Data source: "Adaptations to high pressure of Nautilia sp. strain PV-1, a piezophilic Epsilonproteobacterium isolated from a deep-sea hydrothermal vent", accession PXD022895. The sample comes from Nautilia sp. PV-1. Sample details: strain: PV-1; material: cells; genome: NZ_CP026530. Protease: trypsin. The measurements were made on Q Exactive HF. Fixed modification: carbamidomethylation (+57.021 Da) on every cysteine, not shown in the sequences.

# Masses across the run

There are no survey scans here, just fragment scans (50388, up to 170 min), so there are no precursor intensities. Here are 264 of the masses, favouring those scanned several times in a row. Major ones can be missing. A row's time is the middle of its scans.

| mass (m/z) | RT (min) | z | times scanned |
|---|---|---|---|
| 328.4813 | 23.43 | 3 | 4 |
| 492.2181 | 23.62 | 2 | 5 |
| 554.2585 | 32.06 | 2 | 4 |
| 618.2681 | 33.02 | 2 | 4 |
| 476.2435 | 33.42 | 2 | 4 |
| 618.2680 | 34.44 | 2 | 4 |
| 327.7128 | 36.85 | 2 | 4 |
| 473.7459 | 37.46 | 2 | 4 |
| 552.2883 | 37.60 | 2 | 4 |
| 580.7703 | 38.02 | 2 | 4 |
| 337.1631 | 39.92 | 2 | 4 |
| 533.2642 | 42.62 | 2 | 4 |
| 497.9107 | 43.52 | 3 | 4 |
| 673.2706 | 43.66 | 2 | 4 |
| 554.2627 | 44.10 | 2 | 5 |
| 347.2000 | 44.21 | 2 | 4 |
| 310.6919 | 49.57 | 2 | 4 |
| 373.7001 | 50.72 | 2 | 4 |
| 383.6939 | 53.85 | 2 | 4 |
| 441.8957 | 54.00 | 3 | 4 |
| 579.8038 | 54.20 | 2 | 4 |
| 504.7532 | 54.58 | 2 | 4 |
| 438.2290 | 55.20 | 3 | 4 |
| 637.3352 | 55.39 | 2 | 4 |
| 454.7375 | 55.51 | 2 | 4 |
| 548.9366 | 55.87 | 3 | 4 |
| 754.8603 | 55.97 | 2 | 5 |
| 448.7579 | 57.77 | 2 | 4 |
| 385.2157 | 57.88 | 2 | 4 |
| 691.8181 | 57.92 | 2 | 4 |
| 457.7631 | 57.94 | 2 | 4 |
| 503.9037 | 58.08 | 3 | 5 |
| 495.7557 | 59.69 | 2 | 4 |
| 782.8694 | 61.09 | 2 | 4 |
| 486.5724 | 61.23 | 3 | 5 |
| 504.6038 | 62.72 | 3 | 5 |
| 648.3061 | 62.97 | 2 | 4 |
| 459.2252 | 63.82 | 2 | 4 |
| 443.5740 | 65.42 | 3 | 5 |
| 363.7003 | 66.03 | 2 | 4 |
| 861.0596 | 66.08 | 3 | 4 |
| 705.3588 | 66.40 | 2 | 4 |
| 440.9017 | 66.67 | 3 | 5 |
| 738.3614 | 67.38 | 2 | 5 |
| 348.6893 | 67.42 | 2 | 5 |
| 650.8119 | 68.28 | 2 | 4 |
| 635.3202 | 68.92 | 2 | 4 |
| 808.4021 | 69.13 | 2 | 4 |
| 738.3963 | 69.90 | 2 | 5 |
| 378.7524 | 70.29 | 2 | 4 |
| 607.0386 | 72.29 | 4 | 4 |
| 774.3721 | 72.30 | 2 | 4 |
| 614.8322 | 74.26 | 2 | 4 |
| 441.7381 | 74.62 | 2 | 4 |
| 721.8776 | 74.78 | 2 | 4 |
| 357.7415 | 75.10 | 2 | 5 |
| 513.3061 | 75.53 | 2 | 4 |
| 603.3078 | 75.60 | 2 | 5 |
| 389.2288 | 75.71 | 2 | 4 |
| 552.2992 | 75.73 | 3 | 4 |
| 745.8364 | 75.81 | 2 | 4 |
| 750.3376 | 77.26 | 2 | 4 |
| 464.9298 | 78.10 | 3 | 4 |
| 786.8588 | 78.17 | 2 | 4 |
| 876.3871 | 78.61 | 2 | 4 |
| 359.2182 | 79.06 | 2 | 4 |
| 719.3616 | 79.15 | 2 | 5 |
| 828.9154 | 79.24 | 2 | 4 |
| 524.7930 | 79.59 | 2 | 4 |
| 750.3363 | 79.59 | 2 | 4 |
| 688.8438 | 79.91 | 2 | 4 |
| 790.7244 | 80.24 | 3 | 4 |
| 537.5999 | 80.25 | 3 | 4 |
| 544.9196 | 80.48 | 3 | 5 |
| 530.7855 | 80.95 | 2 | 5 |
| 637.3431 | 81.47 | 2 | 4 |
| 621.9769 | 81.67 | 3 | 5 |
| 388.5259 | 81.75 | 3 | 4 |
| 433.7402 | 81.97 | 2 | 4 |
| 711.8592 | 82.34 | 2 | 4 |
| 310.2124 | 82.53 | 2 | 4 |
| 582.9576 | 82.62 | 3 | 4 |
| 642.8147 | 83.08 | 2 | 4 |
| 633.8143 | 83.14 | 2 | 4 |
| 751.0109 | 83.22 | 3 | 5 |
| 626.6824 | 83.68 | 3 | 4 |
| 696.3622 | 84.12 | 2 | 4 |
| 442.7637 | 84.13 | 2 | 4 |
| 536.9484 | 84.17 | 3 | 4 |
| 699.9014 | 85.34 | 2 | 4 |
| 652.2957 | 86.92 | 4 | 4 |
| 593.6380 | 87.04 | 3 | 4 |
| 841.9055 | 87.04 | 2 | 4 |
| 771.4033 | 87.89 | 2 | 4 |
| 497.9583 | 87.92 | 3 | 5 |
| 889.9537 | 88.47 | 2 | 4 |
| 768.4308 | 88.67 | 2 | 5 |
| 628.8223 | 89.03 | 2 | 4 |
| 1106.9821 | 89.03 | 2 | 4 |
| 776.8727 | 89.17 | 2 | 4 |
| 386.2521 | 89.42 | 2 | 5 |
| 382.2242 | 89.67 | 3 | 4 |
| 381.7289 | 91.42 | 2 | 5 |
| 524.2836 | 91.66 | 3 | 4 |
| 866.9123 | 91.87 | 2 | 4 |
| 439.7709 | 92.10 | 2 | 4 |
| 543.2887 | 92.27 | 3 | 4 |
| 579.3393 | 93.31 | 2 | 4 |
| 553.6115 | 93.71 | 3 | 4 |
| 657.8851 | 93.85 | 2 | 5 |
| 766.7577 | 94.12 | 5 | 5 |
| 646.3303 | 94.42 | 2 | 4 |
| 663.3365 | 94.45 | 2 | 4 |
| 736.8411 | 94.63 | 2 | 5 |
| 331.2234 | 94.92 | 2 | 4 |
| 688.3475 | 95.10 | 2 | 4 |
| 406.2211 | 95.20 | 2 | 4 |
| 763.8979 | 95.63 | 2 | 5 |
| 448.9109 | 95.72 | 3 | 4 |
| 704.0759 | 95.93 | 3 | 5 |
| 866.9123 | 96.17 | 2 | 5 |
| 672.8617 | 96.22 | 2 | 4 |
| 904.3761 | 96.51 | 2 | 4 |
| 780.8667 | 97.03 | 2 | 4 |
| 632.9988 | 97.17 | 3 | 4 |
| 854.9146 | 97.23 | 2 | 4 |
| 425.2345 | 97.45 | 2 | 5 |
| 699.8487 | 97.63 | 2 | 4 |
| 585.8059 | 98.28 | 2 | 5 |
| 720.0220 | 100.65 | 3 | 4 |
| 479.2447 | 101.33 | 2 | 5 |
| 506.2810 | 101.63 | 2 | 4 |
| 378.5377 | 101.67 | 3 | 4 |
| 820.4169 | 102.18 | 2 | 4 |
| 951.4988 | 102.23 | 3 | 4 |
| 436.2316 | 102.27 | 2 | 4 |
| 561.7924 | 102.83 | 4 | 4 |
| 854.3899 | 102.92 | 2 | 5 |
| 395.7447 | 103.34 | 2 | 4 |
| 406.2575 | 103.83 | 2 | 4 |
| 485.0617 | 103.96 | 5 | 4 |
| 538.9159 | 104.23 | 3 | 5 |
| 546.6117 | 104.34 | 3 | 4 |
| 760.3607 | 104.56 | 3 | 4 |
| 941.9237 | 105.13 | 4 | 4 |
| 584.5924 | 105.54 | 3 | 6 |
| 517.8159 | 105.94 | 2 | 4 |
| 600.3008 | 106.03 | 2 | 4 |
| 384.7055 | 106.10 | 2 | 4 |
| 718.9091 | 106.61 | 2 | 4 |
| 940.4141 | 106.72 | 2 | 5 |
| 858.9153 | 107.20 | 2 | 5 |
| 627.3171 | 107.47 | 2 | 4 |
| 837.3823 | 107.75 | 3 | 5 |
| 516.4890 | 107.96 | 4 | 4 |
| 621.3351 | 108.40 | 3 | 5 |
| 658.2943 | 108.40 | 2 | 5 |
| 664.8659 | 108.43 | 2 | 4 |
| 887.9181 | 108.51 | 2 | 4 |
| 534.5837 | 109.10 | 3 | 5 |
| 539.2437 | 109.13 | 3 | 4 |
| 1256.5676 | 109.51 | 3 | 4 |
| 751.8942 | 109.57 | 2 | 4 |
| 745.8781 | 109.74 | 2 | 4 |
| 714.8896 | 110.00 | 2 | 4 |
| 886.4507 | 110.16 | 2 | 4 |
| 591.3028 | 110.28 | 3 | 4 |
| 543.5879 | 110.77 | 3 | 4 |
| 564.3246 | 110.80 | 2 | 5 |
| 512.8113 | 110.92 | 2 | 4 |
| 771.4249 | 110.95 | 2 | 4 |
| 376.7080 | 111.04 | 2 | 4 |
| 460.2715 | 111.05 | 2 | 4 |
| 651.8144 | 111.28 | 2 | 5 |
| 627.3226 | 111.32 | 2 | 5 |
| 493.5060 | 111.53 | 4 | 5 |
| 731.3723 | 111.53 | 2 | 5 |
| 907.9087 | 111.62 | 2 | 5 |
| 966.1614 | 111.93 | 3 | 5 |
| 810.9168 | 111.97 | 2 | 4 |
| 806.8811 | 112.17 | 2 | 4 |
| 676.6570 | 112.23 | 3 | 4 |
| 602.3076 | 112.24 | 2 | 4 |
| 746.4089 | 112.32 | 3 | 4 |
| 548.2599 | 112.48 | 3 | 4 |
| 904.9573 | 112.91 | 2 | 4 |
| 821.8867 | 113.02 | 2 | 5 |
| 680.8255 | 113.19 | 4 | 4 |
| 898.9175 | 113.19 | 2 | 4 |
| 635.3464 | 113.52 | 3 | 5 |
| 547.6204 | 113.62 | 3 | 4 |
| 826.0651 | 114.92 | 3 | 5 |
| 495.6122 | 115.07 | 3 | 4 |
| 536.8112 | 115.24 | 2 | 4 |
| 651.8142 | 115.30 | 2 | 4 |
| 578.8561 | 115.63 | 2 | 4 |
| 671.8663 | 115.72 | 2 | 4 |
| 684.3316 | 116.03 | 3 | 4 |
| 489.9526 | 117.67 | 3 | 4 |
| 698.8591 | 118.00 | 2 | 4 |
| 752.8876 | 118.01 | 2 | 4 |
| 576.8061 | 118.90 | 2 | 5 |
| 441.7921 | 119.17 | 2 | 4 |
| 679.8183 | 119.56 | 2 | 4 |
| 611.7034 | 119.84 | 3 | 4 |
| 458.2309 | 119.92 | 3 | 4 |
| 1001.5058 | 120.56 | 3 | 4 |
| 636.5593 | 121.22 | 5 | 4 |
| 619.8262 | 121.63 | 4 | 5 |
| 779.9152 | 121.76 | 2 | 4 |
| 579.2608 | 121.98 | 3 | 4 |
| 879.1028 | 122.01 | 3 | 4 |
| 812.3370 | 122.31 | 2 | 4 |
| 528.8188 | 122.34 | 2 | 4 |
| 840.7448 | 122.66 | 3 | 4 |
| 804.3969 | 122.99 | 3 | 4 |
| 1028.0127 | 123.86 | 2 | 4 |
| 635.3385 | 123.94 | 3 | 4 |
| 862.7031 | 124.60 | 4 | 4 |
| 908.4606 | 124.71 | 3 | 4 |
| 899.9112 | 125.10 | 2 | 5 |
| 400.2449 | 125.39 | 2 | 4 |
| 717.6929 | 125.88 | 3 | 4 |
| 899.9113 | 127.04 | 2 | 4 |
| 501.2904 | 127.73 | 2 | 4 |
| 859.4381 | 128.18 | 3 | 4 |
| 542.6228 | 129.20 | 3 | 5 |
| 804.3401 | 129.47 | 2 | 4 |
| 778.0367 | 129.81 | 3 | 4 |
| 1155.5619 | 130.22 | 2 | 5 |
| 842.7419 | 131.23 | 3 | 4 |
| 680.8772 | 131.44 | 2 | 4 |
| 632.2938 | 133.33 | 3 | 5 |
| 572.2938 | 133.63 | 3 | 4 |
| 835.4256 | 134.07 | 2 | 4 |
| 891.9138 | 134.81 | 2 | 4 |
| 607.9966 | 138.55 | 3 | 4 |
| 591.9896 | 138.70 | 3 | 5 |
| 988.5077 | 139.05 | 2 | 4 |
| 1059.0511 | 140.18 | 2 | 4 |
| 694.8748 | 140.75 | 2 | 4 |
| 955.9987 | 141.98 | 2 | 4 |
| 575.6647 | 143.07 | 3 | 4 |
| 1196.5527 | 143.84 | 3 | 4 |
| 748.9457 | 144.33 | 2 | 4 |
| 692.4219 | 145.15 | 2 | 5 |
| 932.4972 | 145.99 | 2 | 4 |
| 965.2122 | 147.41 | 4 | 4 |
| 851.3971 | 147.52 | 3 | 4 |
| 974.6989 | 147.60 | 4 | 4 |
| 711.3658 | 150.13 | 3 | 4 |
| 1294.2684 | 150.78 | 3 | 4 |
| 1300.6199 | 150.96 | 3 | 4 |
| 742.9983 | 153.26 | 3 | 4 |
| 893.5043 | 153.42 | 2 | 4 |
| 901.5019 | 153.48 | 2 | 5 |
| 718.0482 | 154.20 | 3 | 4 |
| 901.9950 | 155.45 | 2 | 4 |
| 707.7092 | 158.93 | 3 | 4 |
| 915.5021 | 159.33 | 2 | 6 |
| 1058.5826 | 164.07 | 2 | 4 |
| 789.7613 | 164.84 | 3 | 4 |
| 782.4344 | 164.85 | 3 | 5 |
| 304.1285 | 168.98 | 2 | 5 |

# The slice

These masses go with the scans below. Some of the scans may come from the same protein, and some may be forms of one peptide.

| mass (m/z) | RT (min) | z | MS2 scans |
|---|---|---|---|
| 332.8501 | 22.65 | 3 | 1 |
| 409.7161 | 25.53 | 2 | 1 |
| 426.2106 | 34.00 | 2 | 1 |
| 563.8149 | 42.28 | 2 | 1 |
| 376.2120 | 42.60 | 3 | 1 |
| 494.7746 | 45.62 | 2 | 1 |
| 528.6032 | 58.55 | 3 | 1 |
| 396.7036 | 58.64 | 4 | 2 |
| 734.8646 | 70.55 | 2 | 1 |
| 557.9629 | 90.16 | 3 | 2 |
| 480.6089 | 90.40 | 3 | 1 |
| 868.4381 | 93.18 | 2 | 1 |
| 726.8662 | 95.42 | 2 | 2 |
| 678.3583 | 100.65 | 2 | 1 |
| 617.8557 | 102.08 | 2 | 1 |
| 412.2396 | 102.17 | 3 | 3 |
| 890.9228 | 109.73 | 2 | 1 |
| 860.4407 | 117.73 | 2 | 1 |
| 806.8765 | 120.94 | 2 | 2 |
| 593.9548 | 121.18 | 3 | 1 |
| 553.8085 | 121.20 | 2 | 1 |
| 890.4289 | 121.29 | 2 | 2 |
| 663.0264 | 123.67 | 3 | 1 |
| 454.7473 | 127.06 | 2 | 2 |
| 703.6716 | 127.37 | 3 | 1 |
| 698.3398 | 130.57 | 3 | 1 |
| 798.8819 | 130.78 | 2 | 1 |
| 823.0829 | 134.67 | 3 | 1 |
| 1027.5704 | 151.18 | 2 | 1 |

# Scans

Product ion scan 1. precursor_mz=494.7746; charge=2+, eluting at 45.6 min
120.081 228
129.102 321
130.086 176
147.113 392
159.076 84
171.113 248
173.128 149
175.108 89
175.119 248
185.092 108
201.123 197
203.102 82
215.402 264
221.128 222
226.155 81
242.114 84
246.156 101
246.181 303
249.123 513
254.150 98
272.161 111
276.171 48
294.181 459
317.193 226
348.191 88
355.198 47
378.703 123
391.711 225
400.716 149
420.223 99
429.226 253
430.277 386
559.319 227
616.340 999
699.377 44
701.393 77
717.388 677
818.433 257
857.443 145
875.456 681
Putative peptide: LGTTGEIAAR - secure, 99%
Annotation: 159.08 is internal-GT, 171.11 is b2, 175.11 is internal-TT-CO, 175.12 is y1, 185.09 is internal-TT-H2O, 203.10 is internal-TT, 246.16 is y2, 254.15 is b3-H2O, 272.16 is b3, 317.19 is y3, 355.20 is b4-H2O, 400.72 is y8-H2O 2+, 429.23 is y9-H2O 2+, 430.28 is y4, 559.32 is y5, 616.34 is y6, 699.38 is y7-H2O, 717.39 is y7, 818.43 is y8, 857.44 is y9-H2O, 875.46 is y9

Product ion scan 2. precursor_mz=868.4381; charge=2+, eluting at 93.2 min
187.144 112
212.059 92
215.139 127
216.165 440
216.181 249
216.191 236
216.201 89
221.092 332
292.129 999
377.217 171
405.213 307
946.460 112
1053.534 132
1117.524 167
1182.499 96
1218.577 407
Putative peptide: GYAIITGGGPGIM[+15.9949]EAANK - probable, 90%
Annotation: 187.14 is internal-IT-CO, 215.14 is internal-IT, 221.09 is b2, 292.13 is b3, 377.22 is a4, 405.21 is b4, 946.46 is y9, 1053.53 is y12-CH4SO, 1117.52 is y12, 1218.58 is y13

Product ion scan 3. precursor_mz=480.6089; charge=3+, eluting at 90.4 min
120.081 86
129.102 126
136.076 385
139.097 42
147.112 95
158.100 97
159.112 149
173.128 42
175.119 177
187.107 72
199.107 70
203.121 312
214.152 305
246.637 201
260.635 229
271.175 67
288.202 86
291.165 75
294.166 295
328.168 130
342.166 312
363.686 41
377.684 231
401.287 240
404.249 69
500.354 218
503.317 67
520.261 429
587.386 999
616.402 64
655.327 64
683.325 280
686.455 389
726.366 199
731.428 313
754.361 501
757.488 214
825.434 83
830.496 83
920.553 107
Putative peptide: RHPEYAVSVLLR - secure, 99%
Annotation: 136.08 is imm. Y, 175.12 is y1, 187.11 is b3-H2O 2+, 260.64 is b4 2+, 271.18 is y2-NH3, 288.20 is y2, 294.17 is b2, 342.17 is b5 2+, 377.68 is b6 2+, 401.29 is y3, 500.35 is y4, 520.26 is b4, 587.39 is y5, 655.33 is a5, 683.33 is b5, 686.46 is y6, 726.37 is a6, 754.36 is b6, 757.49 is y7, 920.55 is y8

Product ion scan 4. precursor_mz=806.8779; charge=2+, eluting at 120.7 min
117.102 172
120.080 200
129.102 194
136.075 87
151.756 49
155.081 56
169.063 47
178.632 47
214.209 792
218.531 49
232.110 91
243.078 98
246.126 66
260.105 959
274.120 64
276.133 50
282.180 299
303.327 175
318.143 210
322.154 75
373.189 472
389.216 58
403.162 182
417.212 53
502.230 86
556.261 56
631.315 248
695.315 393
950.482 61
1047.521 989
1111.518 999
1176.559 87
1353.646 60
Putative peptide: VCLEPGYVPFEM[+15.9949]R - probable, 90%
Annotation: 120.08 is imm. F, 136.08 is imm. Y, 155.08 is internal-PG, 232.11 is a2, 246.13 is internal-CL-CO, 260.11 is b2, 274.12 is internal-CL, 318.14 is internal-PGY, 322.15 is y2, 373.19 is b3, 403.16 is internal-CLE, 417.21 is internal-PGYV, 502.23 is b4, 556.26 is y9 2+, 631.32 is y5-CH4SO, 695.32 is y5, 1047.52 is y9-CH4SO, 1111.52 is y9, 1176.56 is y10-CH4SO, 1353.65 is y11

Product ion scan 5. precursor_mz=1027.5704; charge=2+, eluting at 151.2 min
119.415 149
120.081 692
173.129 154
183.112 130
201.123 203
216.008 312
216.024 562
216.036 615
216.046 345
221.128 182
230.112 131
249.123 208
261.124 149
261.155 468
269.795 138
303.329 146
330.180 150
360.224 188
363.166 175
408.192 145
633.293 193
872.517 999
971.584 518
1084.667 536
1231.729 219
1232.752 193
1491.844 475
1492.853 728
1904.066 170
Putative peptide: VMFANPYFLVGQTLLVNK - probable, 90%
Annotation: 120.08 is imm. F, 230.11 is internal-QT, 261.12 is internal-PY, 261.16 is y2, 360.22 is y3, 408.19 is internal-PYF, 872.52 is y8, 971.58 is y9, 1084.67 is y10, 1231.73 is y11, 1491.84 is y13, 1492.85 is y13 iso1

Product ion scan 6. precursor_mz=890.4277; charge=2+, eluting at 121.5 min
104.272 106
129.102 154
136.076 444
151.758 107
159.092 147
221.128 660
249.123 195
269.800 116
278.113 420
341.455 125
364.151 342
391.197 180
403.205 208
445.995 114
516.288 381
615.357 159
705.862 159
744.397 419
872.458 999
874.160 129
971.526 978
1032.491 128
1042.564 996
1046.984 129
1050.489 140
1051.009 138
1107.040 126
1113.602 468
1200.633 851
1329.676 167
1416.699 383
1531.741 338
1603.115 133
Putative peptide: TFDSESAAVQEVLNNR - secure, 99%
Annotation: 221.13 is a2, 249.12 is b2, 364.15 is b3, 403.21 is y3, 516.29 is y4, 615.36 is y5, 744.40 is y6, 872.46 is y7, 971.53 is y8, 1042.56 is y9, 1113.60 is y10, 1200.63 is y11, 1329.68 is y12, 1416.70 is y13, 1531.74 is y14

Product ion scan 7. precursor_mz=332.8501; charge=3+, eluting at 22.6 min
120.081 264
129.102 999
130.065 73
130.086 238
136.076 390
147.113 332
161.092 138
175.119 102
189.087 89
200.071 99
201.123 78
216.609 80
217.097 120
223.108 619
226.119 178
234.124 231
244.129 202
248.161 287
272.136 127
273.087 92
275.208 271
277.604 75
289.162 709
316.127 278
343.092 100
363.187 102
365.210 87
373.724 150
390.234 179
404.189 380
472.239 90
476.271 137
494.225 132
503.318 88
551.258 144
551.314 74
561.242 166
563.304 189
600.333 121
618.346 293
Putative peptide: SYKDLDKK - secure, 99%
Annotation: 129.10 is y1-H2O, 130.09 is y1-NH3, 136.08 is imm. Y, 147.11 is y1, 223.11 is a2, 275.21 is y2, 365.21 is y6-NH3 2+, 373.72 is y6 2+, 390.23 is y3, 472.24 is internal-KDLD, 494.23 is b4, 503.32 is y4, 600.33 is y5-H2O, 618.35 is y5

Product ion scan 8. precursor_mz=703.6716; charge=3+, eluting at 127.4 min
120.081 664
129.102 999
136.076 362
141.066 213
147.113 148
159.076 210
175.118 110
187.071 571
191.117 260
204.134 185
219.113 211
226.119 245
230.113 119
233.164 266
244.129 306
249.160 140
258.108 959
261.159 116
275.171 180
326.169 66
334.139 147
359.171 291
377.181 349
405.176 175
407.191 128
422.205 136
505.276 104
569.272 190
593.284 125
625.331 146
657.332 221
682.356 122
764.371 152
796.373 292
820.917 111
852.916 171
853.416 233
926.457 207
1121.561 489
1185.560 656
Putative peptide: ADAFIYDKPYNELFM[+15.9949]AGK - secure, 99%
Annotation: 120.08 is imm. F, 129.10 is y1-H2O, 136.08 is imm. Y, 147.11 is y1, 159.08 is a2, 187.07 is b2, 191.12 is internal-AF-CO, 204.13 is y2, 219.11 is internal-AF, 230.11 is a3, 233.16 is internal-FI-CO, 244.13 is internal-DK, 258.11 is b3, 261.16 is internal-FI, 275.17 is y3, 334.14 is internal-DAF, 377.18 is a4, 405.18 is b4, 407.19 is internal-YDK, 422.21 is y4, 505.28 is y5-CH4SO, 569.27 is y5, 593.28 is y10 2+, 625.33 is y11-CH4SO 2+, 657.33 is y11 2+, 682.36 is y6, 764.37 is y13-CH4SO 2+, 796.37 is y13 2+, 820.92 is y14-CH4SO 2+, 852.92 is y14 2+, 853.42 is y14 2+ iso1, 926.46 is y15 2+, 1121.56 is y10-CH4SO, 1185.56 is y10

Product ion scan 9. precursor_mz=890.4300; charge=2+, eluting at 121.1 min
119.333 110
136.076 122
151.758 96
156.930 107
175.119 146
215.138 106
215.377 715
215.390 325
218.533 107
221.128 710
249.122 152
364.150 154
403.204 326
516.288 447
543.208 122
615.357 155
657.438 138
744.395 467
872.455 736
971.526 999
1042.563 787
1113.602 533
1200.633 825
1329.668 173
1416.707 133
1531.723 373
Same precursor as scan 6 and at about the same time. Recurring here: that scan's y7, y8, y9, y10, y11, y12, y13 and y14.
Putative peptide: TFDSESAAVQEVLNNR - secure, 99%
Annotation: 175.12 is y1, 221.13 is a2, 249.12 is b2, 364.15 is b3, 403.20 is y3, 516.29 is y4, 615.36 is y5, 744.40 is y6, 872.46 is y7, 971.53 is y8, 1042.56 is y9, 1113.60 is y10, 1200.63 is y11, 1329.67 is y12, 1416.71 is y13, 1531.72 is y14

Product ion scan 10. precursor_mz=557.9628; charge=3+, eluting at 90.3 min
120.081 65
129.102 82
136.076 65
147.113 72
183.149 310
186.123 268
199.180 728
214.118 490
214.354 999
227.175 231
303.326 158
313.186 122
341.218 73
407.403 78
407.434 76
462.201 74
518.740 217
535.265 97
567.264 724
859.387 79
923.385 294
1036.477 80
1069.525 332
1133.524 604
Putative peptide: not identified

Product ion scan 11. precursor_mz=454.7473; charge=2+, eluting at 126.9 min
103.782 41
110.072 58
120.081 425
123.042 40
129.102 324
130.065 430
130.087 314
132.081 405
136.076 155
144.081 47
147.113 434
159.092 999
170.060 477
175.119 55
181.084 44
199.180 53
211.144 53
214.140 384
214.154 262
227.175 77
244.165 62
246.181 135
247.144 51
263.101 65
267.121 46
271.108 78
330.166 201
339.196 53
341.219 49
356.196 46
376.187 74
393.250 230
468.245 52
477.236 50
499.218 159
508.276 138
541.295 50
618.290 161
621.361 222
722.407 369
Putative peptide: WTLDFVK - secure, 98%
Annotation: 120.08 is imm. F, 129.10 is y1-H2O, 130.09 is y1-NH3, 147.11 is y1, 159.09 is imm. W, 246.18 is y2, 247.14 is internal-FV, 263.10 is internal-DF, 330.17 is internal-TLD, 376.19 is internal-LDF, 393.25 is y3, 477.24 is internal-TLDF, 508.28 is y4, 621.36 is y5, 722.41 is y6

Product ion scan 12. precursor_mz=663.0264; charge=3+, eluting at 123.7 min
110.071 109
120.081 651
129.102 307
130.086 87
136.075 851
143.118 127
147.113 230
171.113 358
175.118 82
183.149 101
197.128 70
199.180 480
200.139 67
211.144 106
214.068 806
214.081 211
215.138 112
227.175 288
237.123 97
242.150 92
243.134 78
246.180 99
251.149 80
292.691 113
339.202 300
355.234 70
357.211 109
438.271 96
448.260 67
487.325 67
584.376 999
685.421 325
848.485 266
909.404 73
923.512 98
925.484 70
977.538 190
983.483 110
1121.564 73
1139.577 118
Putative peptide: ILQIHGNFSEYTPLQVK - secure, 99%
Annotation: 110.07 is imm. H, 120.08 is imm. F, 129.10 is y1-H2O, 130.09 is y1-NH3, 136.08 is imm. Y, 147.11 is y1, 183.15 is internal-PL-CO, 199.18 is a2, 211.14 is internal-PL, 227.18 is b2, 242.15 is internal-LQ, 246.18 is y2, 251.15 is internal-IH, 292.69 is y5 2+, 339.20 is internal-PLQ, 355.23 is b3, 357.21 is y3-NH3, 438.27 is internal-PLQV, 487.33 is y4, 584.38 is y5, 685.42 is y6, 848.49 is y7, 923.51 is b8, 977.54 is y8, 1121.56 is b10-H2O, 1139.58 is b10

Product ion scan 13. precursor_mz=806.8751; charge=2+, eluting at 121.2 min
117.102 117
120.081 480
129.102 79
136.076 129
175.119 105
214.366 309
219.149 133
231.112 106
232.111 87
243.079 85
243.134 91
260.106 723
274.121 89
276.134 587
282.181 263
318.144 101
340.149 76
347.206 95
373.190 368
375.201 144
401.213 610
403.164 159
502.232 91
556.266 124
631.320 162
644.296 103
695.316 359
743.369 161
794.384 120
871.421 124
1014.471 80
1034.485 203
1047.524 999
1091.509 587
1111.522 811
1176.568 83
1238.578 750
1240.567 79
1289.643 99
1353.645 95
The same precursor as scan 4 and at about the same time. Recurring here: that scan's b2, b3, b4, y5, y9, y9 2+ and y11.
Putative peptide: VCLEPGYVPFEM[+15.9949]R - secure, 99%
Annotation: 120.08 is imm. F, 136.08 is imm. Y, 175.12 is y1, 232.11 is a2, 260.11 is b2, 318.14 is internal-PGY, 373.19 is b3, 403.16 is internal-CLE, 502.23 is b4, 556.27 is y9 2+, 631.32 is y5-CH4SO, 695.32 is y5, 794.38 is y6, 1014.47 is y8, 1047.52 is y9-CH4SO, 1111.52 is y9, 1176.57 is y10-CH4SO, 1240.57 is y10, 1289.64 is y11-CH4SO, 1353.65 is y11

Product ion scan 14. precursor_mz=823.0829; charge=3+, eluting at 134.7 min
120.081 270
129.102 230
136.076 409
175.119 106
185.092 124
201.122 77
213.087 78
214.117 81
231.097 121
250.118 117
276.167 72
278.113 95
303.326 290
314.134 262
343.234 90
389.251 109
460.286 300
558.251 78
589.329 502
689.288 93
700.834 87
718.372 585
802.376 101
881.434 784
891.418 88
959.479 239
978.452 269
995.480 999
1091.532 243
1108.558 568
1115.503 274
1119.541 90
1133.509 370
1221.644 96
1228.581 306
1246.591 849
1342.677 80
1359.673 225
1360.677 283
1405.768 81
Putative peptide: ETTLYTSHEALLLNYEEALTR - secure, 99%
Annotation: 136.08 is imm. Y, 175.12 is y1, 213.09 is b2-H2O, 231.10 is b2, 250.12 is internal-NY-CO, 276.17 is y2, 278.11 is internal-NY, 314.13 is b3-H2O, 389.25 is y3, 460.29 is y4, 558.25 is b10-H2O 2+, 589.33 is y5, 718.37 is y6, 881.43 is y7, 978.45 is y8-NH3, 995.48 is y8, 1091.53 is y9-NH3, 1108.56 is y9, 1115.50 is b10-H2O, 1133.51 is b10, 1221.64 is y10, 1228.58 is b11-H2O, 1246.59 is b11, 1359.67 is b12, 1360.68 is b12 iso1, 1405.77 is y12

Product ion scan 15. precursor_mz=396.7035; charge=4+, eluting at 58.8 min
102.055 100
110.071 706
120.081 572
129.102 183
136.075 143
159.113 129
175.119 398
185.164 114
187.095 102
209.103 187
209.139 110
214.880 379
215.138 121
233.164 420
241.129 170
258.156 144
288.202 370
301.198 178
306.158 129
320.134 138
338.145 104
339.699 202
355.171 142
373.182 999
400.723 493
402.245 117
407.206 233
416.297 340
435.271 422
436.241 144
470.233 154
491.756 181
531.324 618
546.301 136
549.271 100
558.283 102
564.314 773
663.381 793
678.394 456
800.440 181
Putative peptide: TRDPNEAHVEFLR - secure, 99%
Annotation: 102.06 is imm. E, 110.07 is imm. H, 120.08 is imm. F, 175.12 is y1, 187.10 is b3 2+, 209.10 is internal-AH, 241.13 is b2-NH3, 258.16 is b2, 288.20 is y2, 320.13 is internal-EAH-H2O, 338.15 is internal-EAH, 355.17 is b3-H2O, 373.18 is b3, 400.72 is y6 2+, 435.27 is y3, 436.24 is y7 2+, 470.23 is b4, 491.76 is y8-H2O 2+, 546.30 is y4-H2O, 549.27 is y9-NH3 2+, 564.31 is y4, 663.38 is y5, 800.44 is y6

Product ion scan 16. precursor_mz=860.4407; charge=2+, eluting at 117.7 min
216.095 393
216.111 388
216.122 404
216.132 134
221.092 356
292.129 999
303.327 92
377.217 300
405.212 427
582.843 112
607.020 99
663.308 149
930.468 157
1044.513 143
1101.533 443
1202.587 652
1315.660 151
Compared with scan 2, the neutral mass is about 15.99 Da lighter. Recurring here: scan 2's b2, b3 and b4. Shifted by that mass: scan 2's y9 to 930.47, y12 to 1101.53, y13 to 1202.59.
Putative peptide: GYAIITGGGPGIMEAANK - probable, 90%
Annotation: 221.09 is b2, 292.13 is b3, 377.22 is a4, 405.21 is b4, 663.31 is y6, 930.47 is y9, 1044.51 is y11, 1101.53 is y12, 1202.59 is y13, 1315.66 is y14

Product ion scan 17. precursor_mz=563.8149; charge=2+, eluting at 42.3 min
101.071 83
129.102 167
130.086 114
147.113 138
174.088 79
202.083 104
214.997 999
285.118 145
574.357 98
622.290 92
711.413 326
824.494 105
Putative peptide: NSTLHSIVQK - secure, 99%
Annotation: 101.07 is imm. Q, 129.10 is y1-H2O, 130.09 is y1-NH3, 147.11 is y1, 174.09 is a2, 202.08 is b2, 285.12 is b3-H2O, 574.36 is y5, 622.29 is b6-H2O, 711.41 is y6, 824.49 is y7

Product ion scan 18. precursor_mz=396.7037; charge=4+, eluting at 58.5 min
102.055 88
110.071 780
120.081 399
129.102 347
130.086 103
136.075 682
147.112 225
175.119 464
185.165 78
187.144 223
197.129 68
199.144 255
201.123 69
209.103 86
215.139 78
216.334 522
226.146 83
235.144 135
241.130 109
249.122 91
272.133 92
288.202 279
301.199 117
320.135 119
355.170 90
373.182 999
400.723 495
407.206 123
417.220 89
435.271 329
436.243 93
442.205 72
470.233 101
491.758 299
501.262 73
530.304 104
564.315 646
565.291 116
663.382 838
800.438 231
The same precursor as scan 15 and at about the same time. Shared peaks include scan 15's y1, y2, y3, y4, y5, y6, y6 2+ and y7 2+.
Putative peptide: TRDPNEAHVEFLR - secure, 99%
Annotation: 102.06 is imm. E, 110.07 is imm. H, 120.08 is imm. F, 175.12 is y1, 209.10 is internal-AH, 241.13 is b2-NH3, 272.13 is internal-RD, 288.20 is y2, 355.17 is b3-H2O, 373.18 is b3, 400.72 is y6 2+, 435.27 is y3, 436.24 is y7 2+, 470.23 is b4, 491.76 is y8-H2O 2+, 564.32 is y4, 663.38 is y5, 800.44 is y6

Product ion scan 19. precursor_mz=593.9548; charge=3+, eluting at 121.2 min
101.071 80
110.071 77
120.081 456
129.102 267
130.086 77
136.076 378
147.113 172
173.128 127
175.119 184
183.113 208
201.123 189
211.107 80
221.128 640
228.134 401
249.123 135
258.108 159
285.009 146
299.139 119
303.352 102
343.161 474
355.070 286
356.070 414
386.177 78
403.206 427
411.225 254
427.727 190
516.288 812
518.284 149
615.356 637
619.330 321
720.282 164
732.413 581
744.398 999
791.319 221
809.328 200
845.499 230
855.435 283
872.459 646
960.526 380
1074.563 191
The same neutral mass as scan 6, in a different charge state and at about the same time. Shared peaks include that scan's b2, y3, y4, y5, y6 and y7.
Putative peptide: TFDSESAAVQEVLNNR - secure, 99%
Annotation: 101.07 is imm. Q, 120.08 is imm. F, 175.12 is y1, 221.13 is a2, 228.13 is internal-VQ, 249.12 is b2, 258.11 is internal-QE, 386.18 is y3-NH3, 403.21 is y3, 427.73 is y7-H2O 2+, 516.29 is y4, 615.36 is y5, 720.28 is b7-H2O, 744.40 is y6, 791.32 is b8-H2O, 809.33 is b8, 855.44 is y7-NH3, 872.46 is y7

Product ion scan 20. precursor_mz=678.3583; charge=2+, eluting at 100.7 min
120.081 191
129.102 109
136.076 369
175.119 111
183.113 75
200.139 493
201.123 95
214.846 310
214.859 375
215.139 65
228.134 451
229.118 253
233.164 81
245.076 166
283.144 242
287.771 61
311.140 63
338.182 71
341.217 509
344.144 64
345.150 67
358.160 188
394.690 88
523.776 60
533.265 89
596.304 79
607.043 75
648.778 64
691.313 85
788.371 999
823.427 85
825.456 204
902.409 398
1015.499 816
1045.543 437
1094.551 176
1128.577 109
Putative peptide: NLILNPGEVCAR - secure, 99%
Annotation: 175.12 is y1, 200.14 is a2, 201.12 is internal-EV-CO, 228.13 is b2, 229.12 is internal-EV, 341.22 is b3, 394.69 is y7 2+, 691.31 is y6, 788.37 is y7, 902.41 is y8, 1015.50 is y9, 1128.58 is y10

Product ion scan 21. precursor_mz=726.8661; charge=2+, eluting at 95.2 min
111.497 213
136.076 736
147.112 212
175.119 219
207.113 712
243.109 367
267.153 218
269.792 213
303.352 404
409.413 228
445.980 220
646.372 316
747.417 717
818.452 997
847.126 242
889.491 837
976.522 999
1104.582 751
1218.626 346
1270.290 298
Putative peptide: AYNQSAATMNLLR - secure, 99%
Annotation: 136.08 is imm. Y, 175.12 is y1, 207.11 is a2, 243.11 is internal-NQ, 646.37 is y5, 747.42 is y6, 818.45 is y7, 889.49 is y8, 976.52 is y9, 1104.58 is y10, 1218.63 is y11

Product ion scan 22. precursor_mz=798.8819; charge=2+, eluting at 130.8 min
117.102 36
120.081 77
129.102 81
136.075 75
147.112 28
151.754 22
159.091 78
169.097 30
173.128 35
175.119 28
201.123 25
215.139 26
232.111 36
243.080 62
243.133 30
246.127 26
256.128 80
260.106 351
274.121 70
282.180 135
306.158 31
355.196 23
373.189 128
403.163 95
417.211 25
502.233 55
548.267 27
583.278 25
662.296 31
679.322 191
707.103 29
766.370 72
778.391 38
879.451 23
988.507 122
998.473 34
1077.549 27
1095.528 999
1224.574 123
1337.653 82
Relative to scan 13, the neutral mass is about 15.99 Da lighter. The peaks in common include that scan's b2, b3, b4 and y1. Moved by the same mass, divided by the ion's charge: that scan's y5 to 679.32, y6 to 778.39, y8 to 998.47, y9 to 1095.53, y9 2+ to 548.27.
Putative peptide: VCLEPGYVPFEMR - secure, 99%
Annotation: 120.08 is imm. F, 136.08 is imm. Y, 175.12 is y1, 215.14 is internal-LE-CO, 232.11 is a2, 243.13 is internal-LE, 246.13 is internal-CL-CO, 260.11 is b2, 274.12 is internal-CL, 306.16 is y2, 373.19 is b3, 403.16 is internal-CLE, 417.21 is internal-PGYV, 502.23 is b4, 548.27 is y9 2+, 662.30 is y5-NH3, 679.32 is y5, 778.39 is y6, 998.47 is y8, 1095.53 is y9, 1224.57 is y10, 1337.65 is y11

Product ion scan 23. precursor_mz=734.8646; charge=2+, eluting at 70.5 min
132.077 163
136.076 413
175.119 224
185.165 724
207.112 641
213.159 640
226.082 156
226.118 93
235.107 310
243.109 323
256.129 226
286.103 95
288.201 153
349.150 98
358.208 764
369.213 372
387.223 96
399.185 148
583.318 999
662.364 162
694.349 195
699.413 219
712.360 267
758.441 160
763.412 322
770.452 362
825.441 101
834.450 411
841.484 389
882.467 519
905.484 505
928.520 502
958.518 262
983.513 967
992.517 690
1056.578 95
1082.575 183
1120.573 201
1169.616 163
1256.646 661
Relative to scan 21, this peptide measures about 16.00 Da heavier. Recurring here: scan 21's y1. Moved by the same mass: that scan's y5 to 662.36, y6 to 763.41, y7 to 834.45, y8 to 905.48, y9 to 992.52.
Putative peptide: AYNQSAATM[+15.9949]NLLR - secure, 99%
Annotation: 136.08 is imm. Y, 175.12 is y1, 207.11 is a2, 235.11 is b2, 288.20 is y2, 349.15 is b3, 662.36 is y5, 699.41 is y6-CH4SO, 763.41 is y6, 770.45 is y7-CH4SO, 834.45 is y7, 841.48 is y8-CH4SO, 905.48 is y8, 928.52 is y9-CH4SO, 992.52 is y9, 1056.58 is y10-CH4SO, 1120.57 is y10

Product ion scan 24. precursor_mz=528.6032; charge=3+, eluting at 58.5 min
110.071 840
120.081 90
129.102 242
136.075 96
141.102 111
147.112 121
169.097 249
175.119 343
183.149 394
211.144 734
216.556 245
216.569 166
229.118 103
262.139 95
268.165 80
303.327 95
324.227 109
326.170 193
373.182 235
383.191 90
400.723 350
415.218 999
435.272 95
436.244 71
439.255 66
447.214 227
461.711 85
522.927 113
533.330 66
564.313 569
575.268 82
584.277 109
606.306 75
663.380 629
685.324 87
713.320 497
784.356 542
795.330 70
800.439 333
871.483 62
The same neutral mass as scan 18, in a different charge state and at about the same time. Shared peaks include that scan's b3, y1, y3, y4, y5, y6, y6 2+ and y7 2+.
Putative peptide: TRDPNEAHVEFLR - secure, 99%
Annotation: 110.07 is imm. H, 120.08 is imm. F, 175.12 is y1, 229.12 is internal-VE, 373.18 is b3, 400.72 is y6 2+, 435.27 is y3, 436.24 is y7 2+, 522.93 is p-NH3 3+, 564.31 is y4, 575.27 is b10 2+, 584.28 is b5, 606.31 is y10 2+, 663.38 is y5, 685.32 is a6, 713.32 is b6, 784.36 is b7, 800.44 is y6, 871.48 is y7

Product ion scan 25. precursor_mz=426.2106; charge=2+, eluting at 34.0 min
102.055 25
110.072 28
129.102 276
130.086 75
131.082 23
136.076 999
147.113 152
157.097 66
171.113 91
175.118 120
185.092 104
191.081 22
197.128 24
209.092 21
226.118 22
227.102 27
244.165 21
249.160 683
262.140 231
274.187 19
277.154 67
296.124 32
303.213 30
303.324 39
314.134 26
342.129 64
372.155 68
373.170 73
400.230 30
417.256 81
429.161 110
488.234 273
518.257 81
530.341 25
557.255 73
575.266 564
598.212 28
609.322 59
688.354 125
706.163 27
Putative peptide: YISPEDK - probable, 90%
Annotation: 102.06 is imm. E, 129.10 is y1-H2O, 130.09 is y1-NH3, 136.08 is imm. Y, 147.11 is y1, 157.10 is internal-SP-CO, 185.09 is internal-SP, 209.09 is internal-PE-H2O, 227.10 is internal-PE, 249.16 is a2, 262.14 is y2, 277.15 is b2, 296.12 is internal-SPE-H2O, 314.13 is internal-SPE, 342.13 is internal-PED, 373.17 is y3-H2O, 429.16 is internal-SPED, 488.23 is y4, 557.26 is y5-H2O, 575.27 is y5, 688.35 is y6

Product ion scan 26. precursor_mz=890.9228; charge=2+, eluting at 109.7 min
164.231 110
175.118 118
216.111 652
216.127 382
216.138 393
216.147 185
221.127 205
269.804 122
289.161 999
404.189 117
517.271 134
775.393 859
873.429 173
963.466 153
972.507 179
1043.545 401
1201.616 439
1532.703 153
Against scan 9, the neutral mass is about 0.99 Da heavier. The peaks in common include that scan's y1. Shifted by that mass: that scan's y3 to 404.19, y4 to 517.27, y7 to 873.43, y8 to 972.51, y9 to 1043.55.
Putative peptide: TFDSESAAVQEVLN[+0.9840]NR - probable, 95%
Annotation: 175.12 is y1, 221.13 is a2, 289.16 is y2, 404.19 is y3, 517.27 is y4, 873.43 is y7, 972.51 is y8, 1043.55 is y9, 1201.62 is y11, 1532.70 is y14

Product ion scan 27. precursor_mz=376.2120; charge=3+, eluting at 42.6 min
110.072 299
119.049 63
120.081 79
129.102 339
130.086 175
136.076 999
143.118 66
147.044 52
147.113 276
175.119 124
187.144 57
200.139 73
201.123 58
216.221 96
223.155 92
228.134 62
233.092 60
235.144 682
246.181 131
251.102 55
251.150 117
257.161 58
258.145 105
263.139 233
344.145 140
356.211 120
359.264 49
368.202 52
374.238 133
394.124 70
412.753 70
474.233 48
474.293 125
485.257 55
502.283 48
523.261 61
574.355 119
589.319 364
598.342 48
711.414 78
The same neutral mass as scan 17, in a different charge state and at about the same time. Shared peaks include that scan's y1, y5 and y6.
Putative peptide: NSTLHSIVQK - secure, 99%
Annotation: 110.07 is imm. H, 129.10 is y1-H2O, 130.09 is y1-NH3, 147.11 is y1, 257.16 is y2-H2O, 258.15 is y2-NH3, 356.21 is y6 2+, 374.24 is y3, 412.75 is y7 2+, 574.36 is y5, 711.41 is y6

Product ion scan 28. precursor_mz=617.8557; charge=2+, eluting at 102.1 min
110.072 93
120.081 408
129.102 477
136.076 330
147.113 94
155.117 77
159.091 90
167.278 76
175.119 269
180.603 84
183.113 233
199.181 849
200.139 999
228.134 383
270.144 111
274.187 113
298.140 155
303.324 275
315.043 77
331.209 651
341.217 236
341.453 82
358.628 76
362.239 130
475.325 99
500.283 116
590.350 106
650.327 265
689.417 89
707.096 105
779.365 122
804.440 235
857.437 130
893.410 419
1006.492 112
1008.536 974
Putative peptide: IIGFDVDISKK - secure, 99%
Annotation: 120.08 is imm. F, 129.10 is y1-H2O, 147.11 is y1, 199.18 is a2, 362.24 is y3, 475.33 is y4, 590.35 is y5, 689.42 is y6, 804.44 is y7, 1008.54 is y9

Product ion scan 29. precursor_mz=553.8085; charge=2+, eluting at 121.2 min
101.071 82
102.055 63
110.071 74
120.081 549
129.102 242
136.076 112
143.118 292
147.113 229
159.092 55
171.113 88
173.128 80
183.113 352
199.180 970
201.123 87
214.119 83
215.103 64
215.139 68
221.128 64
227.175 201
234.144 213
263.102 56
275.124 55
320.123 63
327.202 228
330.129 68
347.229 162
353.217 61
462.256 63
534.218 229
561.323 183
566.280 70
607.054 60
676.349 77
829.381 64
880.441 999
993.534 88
Relative to scan 28, this peptide measures about 128.09 Da lighter. Shared peaks include that scan's y1. Shifted by that mass: that scan's y3 to 234.14 (y2 here), y4 to 347.23 (y3 here), y5 to 462.26 (y4 here), y6 to 561.32 (y5 here), y7 to 676.35 (y6 here).
Putative peptide: IIGFDVDISK - secure, 99%
Annotation: 120.08 is imm. F, 129.10 is y1-H2O, 143.12 is internal-IG-CO, 147.11 is y1, 171.11 is internal-IG, 173.13 is internal-IS-CO, 183.11 is internal-IS-H2O, 199.18 is a2, 201.12 is internal-IS, 215.10 is internal-DV, 227.18 is b2, 234.14 is y2, 263.10 is internal-FD, 320.12 is internal-GFD, 330.13 is internal-DVD, 347.23 is y3, 462.26 is y4, 561.32 is y5, 676.35 is y6, 880.44 is y8

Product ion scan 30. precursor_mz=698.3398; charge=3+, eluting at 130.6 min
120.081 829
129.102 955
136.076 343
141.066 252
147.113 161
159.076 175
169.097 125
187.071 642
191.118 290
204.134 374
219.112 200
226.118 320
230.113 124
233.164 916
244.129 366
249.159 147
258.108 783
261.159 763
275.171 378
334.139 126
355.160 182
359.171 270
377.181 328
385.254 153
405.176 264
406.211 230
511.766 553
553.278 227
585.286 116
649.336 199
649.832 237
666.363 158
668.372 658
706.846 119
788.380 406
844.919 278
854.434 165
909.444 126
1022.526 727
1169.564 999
Compared with scan 8, the neutral mass is about 16.00 Da lighter. The peaks in common include scan 8's b2, b3, b4, y1, y2 and y3. Moved by the same mass, divided by the ion's charge: scan 8's y4 to 406.21, y5 to 553.28, y6 to 666.36, y10 to 1169.56, y10 2+ to 585.29.
Putative peptide: ADAFIYDKPYNELFMAGK - secure, 99%
Annotation: 120.08 is imm. F, 129.10 is y1-H2O, 136.08 is imm. Y, 147.11 is y1, 159.08 is a2, 187.07 is b2, 191.12 is internal-AF-CO, 204.13 is y2, 219.11 is internal-AF, 230.11 is a3, 233.16 is internal-FI-CO, 244.13 is internal-DK, 258.11 is b3, 261.16 is internal-FI, 275.17 is y3, 334.14 is internal-DAF, 377.18 is a4, 405.18 is b4, 406.21 is y4, 553.28 is y5, 585.29 is y10 2+, 649.34 is y11 2+, 649.83 is y11 2+ iso1, 666.36 is y6, 706.85 is y12 2+, 788.38 is y13 2+, 844.92 is y14 2+, 909.44 is y8, 1169.56 is y10

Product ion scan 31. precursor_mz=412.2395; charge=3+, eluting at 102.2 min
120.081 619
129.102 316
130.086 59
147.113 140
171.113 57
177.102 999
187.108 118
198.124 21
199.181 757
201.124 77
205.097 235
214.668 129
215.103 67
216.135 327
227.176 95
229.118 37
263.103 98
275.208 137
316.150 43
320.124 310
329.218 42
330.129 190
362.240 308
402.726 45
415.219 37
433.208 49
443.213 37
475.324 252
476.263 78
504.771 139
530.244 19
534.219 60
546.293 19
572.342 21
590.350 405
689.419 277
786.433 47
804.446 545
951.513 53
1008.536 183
The same neutral mass as scan 28, at another charge and at about the same time. Recurring here: that scan's y1, y3, y4, y5, y6, y7 and y9.
Putative peptide: IIGFDVDISKK - secure, 99%
Annotation: 120.08 is imm. F, 129.10 is y1-H2O, 130.09 is y1-NH3, 147.11 is y1, 171.11 is internal-IG, 177.10 is internal-GF-CO, 187.11 is internal-DV-CO, 198.12 is internal-SK-H2O, 199.18 is a2, 201.12 is internal-IS, 205.10 is internal-GF, 215.10 is internal-DV, 216.14 is internal-SK, 227.18 is b2, 229.12 is internal-DI, 263.10 is internal-FD, 275.21 is y2, 316.15 is internal-DIS, 320.12 is internal-GFD, 329.22 is internal-ISK, 330.13 is internal-DVD, 362.24 is y3, 402.73 is y7 2+, 415.22 is internal-VDIS, 433.21 is internal-IGFD, 443.21 is internal-DVDI, 475.32 is y4, 476.26 is y8 2+, 504.77 is y9 2+, 546.29 is b5, 572.34 is y5-H2O, 590.35 is y5, 689.42 is y6, 786.43 is y7-H2O, 804.45 is y7, 951.51 is y8, 1008.54 is y9

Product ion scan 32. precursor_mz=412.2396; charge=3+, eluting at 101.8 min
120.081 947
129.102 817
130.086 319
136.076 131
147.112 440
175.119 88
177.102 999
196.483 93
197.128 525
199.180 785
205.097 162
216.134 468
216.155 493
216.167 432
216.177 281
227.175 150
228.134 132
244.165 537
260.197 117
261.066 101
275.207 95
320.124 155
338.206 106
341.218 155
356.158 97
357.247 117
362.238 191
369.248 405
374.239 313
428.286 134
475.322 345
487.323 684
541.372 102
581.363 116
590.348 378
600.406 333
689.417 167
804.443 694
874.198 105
The same neutral mass as scan 28, in a different charge state and at about the same time. The peaks in common include scan 28's y1, y3, y4, y5, y6 and y7.
Putative peptide: IIGFDVDISKK - secure, 99%
Annotation: 120.08 is imm. F, 129.10 is y1-H2O, 130.09 is y1-NH3, 147.11 is y1, 199.18 is a2, 227.18 is b2, 275.21 is y2, 320.12 is internal-GFD, 362.24 is y3, 475.32 is y4, 590.35 is y5, 689.42 is y6, 804.44 is y7

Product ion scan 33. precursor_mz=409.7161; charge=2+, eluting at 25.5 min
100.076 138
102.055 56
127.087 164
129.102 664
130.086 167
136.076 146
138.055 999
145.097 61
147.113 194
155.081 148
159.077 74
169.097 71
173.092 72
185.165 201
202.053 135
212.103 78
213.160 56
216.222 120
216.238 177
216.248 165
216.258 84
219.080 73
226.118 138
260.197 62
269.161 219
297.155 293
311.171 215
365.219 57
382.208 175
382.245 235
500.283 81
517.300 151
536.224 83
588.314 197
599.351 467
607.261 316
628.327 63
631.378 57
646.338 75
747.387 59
Putative peptide: ATEEQLK - probable, 90%
Annotation: 102.06 is imm. E, 129.10 is y1-H2O, 130.09 is y1-NH3, 145.10 is a2, 147.11 is y1, 155.08 is b2-H2O, 173.09 is b2, 260.20 is y2, 517.30 is y4, 628.33 is y5-H2O, 646.34 is y5, 747.39 is y6

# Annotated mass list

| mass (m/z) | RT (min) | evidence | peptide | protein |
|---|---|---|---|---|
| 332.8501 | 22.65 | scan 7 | SYKDLDKK | Binding component of abc transporter (B9L8P2) |
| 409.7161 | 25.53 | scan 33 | ATEEQLK | ALB of Bos taurus, a contaminant |
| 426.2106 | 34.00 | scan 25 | YISPEDK | Cytokinin riboside 5'-monophosphate phosphoribohydrolase (B9L6N5) |
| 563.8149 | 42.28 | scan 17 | NSTLHSIVQK | Binding component of abc transporter (B9L8P2) |
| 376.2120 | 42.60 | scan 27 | NSTLHSIVQK | Binding component of abc transporter (B9L8P2) |
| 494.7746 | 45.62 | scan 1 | LGTTGEIAAR | Binding component of abc transporter (B9L8P2) |
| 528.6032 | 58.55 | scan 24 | TRDPNEAHVEFLR | Phospho-2-dehydro-3-deoxyheptonate aldolase (B9L616) |
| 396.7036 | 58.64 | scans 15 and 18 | TRDPNEAHVEFLR | Phospho-2-dehydro-3-deoxyheptonate aldolase (B9L616) |
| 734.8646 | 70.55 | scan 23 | AYNQSAATM[+15.9949]NLLR | Phospho-2-dehydro-3-deoxyheptonate aldolase (B9L616) |
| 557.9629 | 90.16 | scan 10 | not assigned | - |
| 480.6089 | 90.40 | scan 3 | RHPEYAVSVLLR | ALB of Bos taurus, a contaminant |
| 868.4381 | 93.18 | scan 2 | GYAIITGGGPGIM[+15.9949]EAANK | Cytokinin riboside 5'-monophosphate phosphoribohydrolase (B9L6N5) |
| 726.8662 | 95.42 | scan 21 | AYNQSAATMNLLR | Phospho-2-dehydro-3-deoxyheptonate aldolase (B9L616) |
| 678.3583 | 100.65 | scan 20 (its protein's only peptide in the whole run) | NLILNPGEVCAR | Phosphoesterase (B9L7E0) (rests on one peptide) |
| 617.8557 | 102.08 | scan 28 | IIGFDVDISKK | Binding component of abc transporter (B9L8P2) |
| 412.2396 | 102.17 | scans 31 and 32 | IIGFDVDISKK | Binding component of abc transporter (B9L8P2) |
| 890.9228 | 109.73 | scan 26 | TFDSESAAVQEVLN[+0.9840]NR | Binding component of abc transporter (B9L8P2) |
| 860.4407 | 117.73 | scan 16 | GYAIITGGGPGIMEAANK | Cytokinin riboside 5'-monophosphate phosphoribohydrolase (B9L6N5) |
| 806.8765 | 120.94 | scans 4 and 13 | VCLEPGYVPFEM[+15.9949]R | Binding component of abc transporter (B9L8P2) |
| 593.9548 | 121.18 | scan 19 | TFDSESAAVQEVLNNR | Binding component of abc transporter (B9L8P2) |
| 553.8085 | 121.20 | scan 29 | IIGFDVDISK | Binding component of abc transporter (B9L8P2) |
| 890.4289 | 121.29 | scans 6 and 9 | TFDSESAAVQEVLNNR | Binding component of abc transporter (B9L8P2) |
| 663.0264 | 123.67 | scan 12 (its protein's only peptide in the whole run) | ILQIHGNFSEYTPLQVK | ruvC (rests on one peptide) |
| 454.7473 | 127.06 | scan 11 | WTLDFVK | Phospho-2-dehydro-3-deoxyheptonate aldolase (B9L616) |
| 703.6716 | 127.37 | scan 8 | ADAFIYDKPYNELFM[+15.9949]AGK | Binding component of abc transporter (B9L8P2) |
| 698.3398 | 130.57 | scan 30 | ADAFIYDKPYNELFMAGK | Binding component of abc transporter (B9L8P2) |
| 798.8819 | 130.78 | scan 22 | VCLEPGYVPFEMR | Binding component of abc transporter (B9L8P2) |
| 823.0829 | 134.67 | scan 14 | ETTLYTSHEALLLNYEEALTR | Phospho-2-dehydro-3-deoxyheptonate aldolase (B9L616) |
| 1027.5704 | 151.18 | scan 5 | VMFANPYFLVGQTLLVNK | Binding component of abc transporter (B9L8P2) |

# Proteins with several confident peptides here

- Scans 1, 4, 5, 6, 7, 8, 9, 13, 17, 19, 22, 26, 27, 28, 29, 30, 31 and 32: 9 peptides of Binding component of abc transporter (NAMH_0584, B9L8P2, Nautilia profundicola). These scans cover residues 25-34, 39-51, 57-67, 112-129, 136-143, 151-160 and 170-203 of its 266 residues.
- Scans 2, 16 and 25: 2 peptides of Cytokinin riboside 5'-monophosphate phosphoribohydrolase (NAMH_1643, B9L6N5, Nautilia profundicola). These scans cover residues 71-88 and 186-192 of its 222 residues.
- Scans 3 and 33: 2 peptides of Albumin (ALB, P02769, Bos taurus), a common contaminant. These scans cover residues 360-371 and 562-568 of its 607 residues.
- Scans 11, 14, 15, 18, 21, 23 and 24: 4 peptides of Phospho-2-dehydro-3-deoxyheptonate aldolase (NAMH_1412, B9L616, Nautilia profundicola). These scans cover residues 155-167, 183-189, 226-246 and 268-280 of its 453 residues.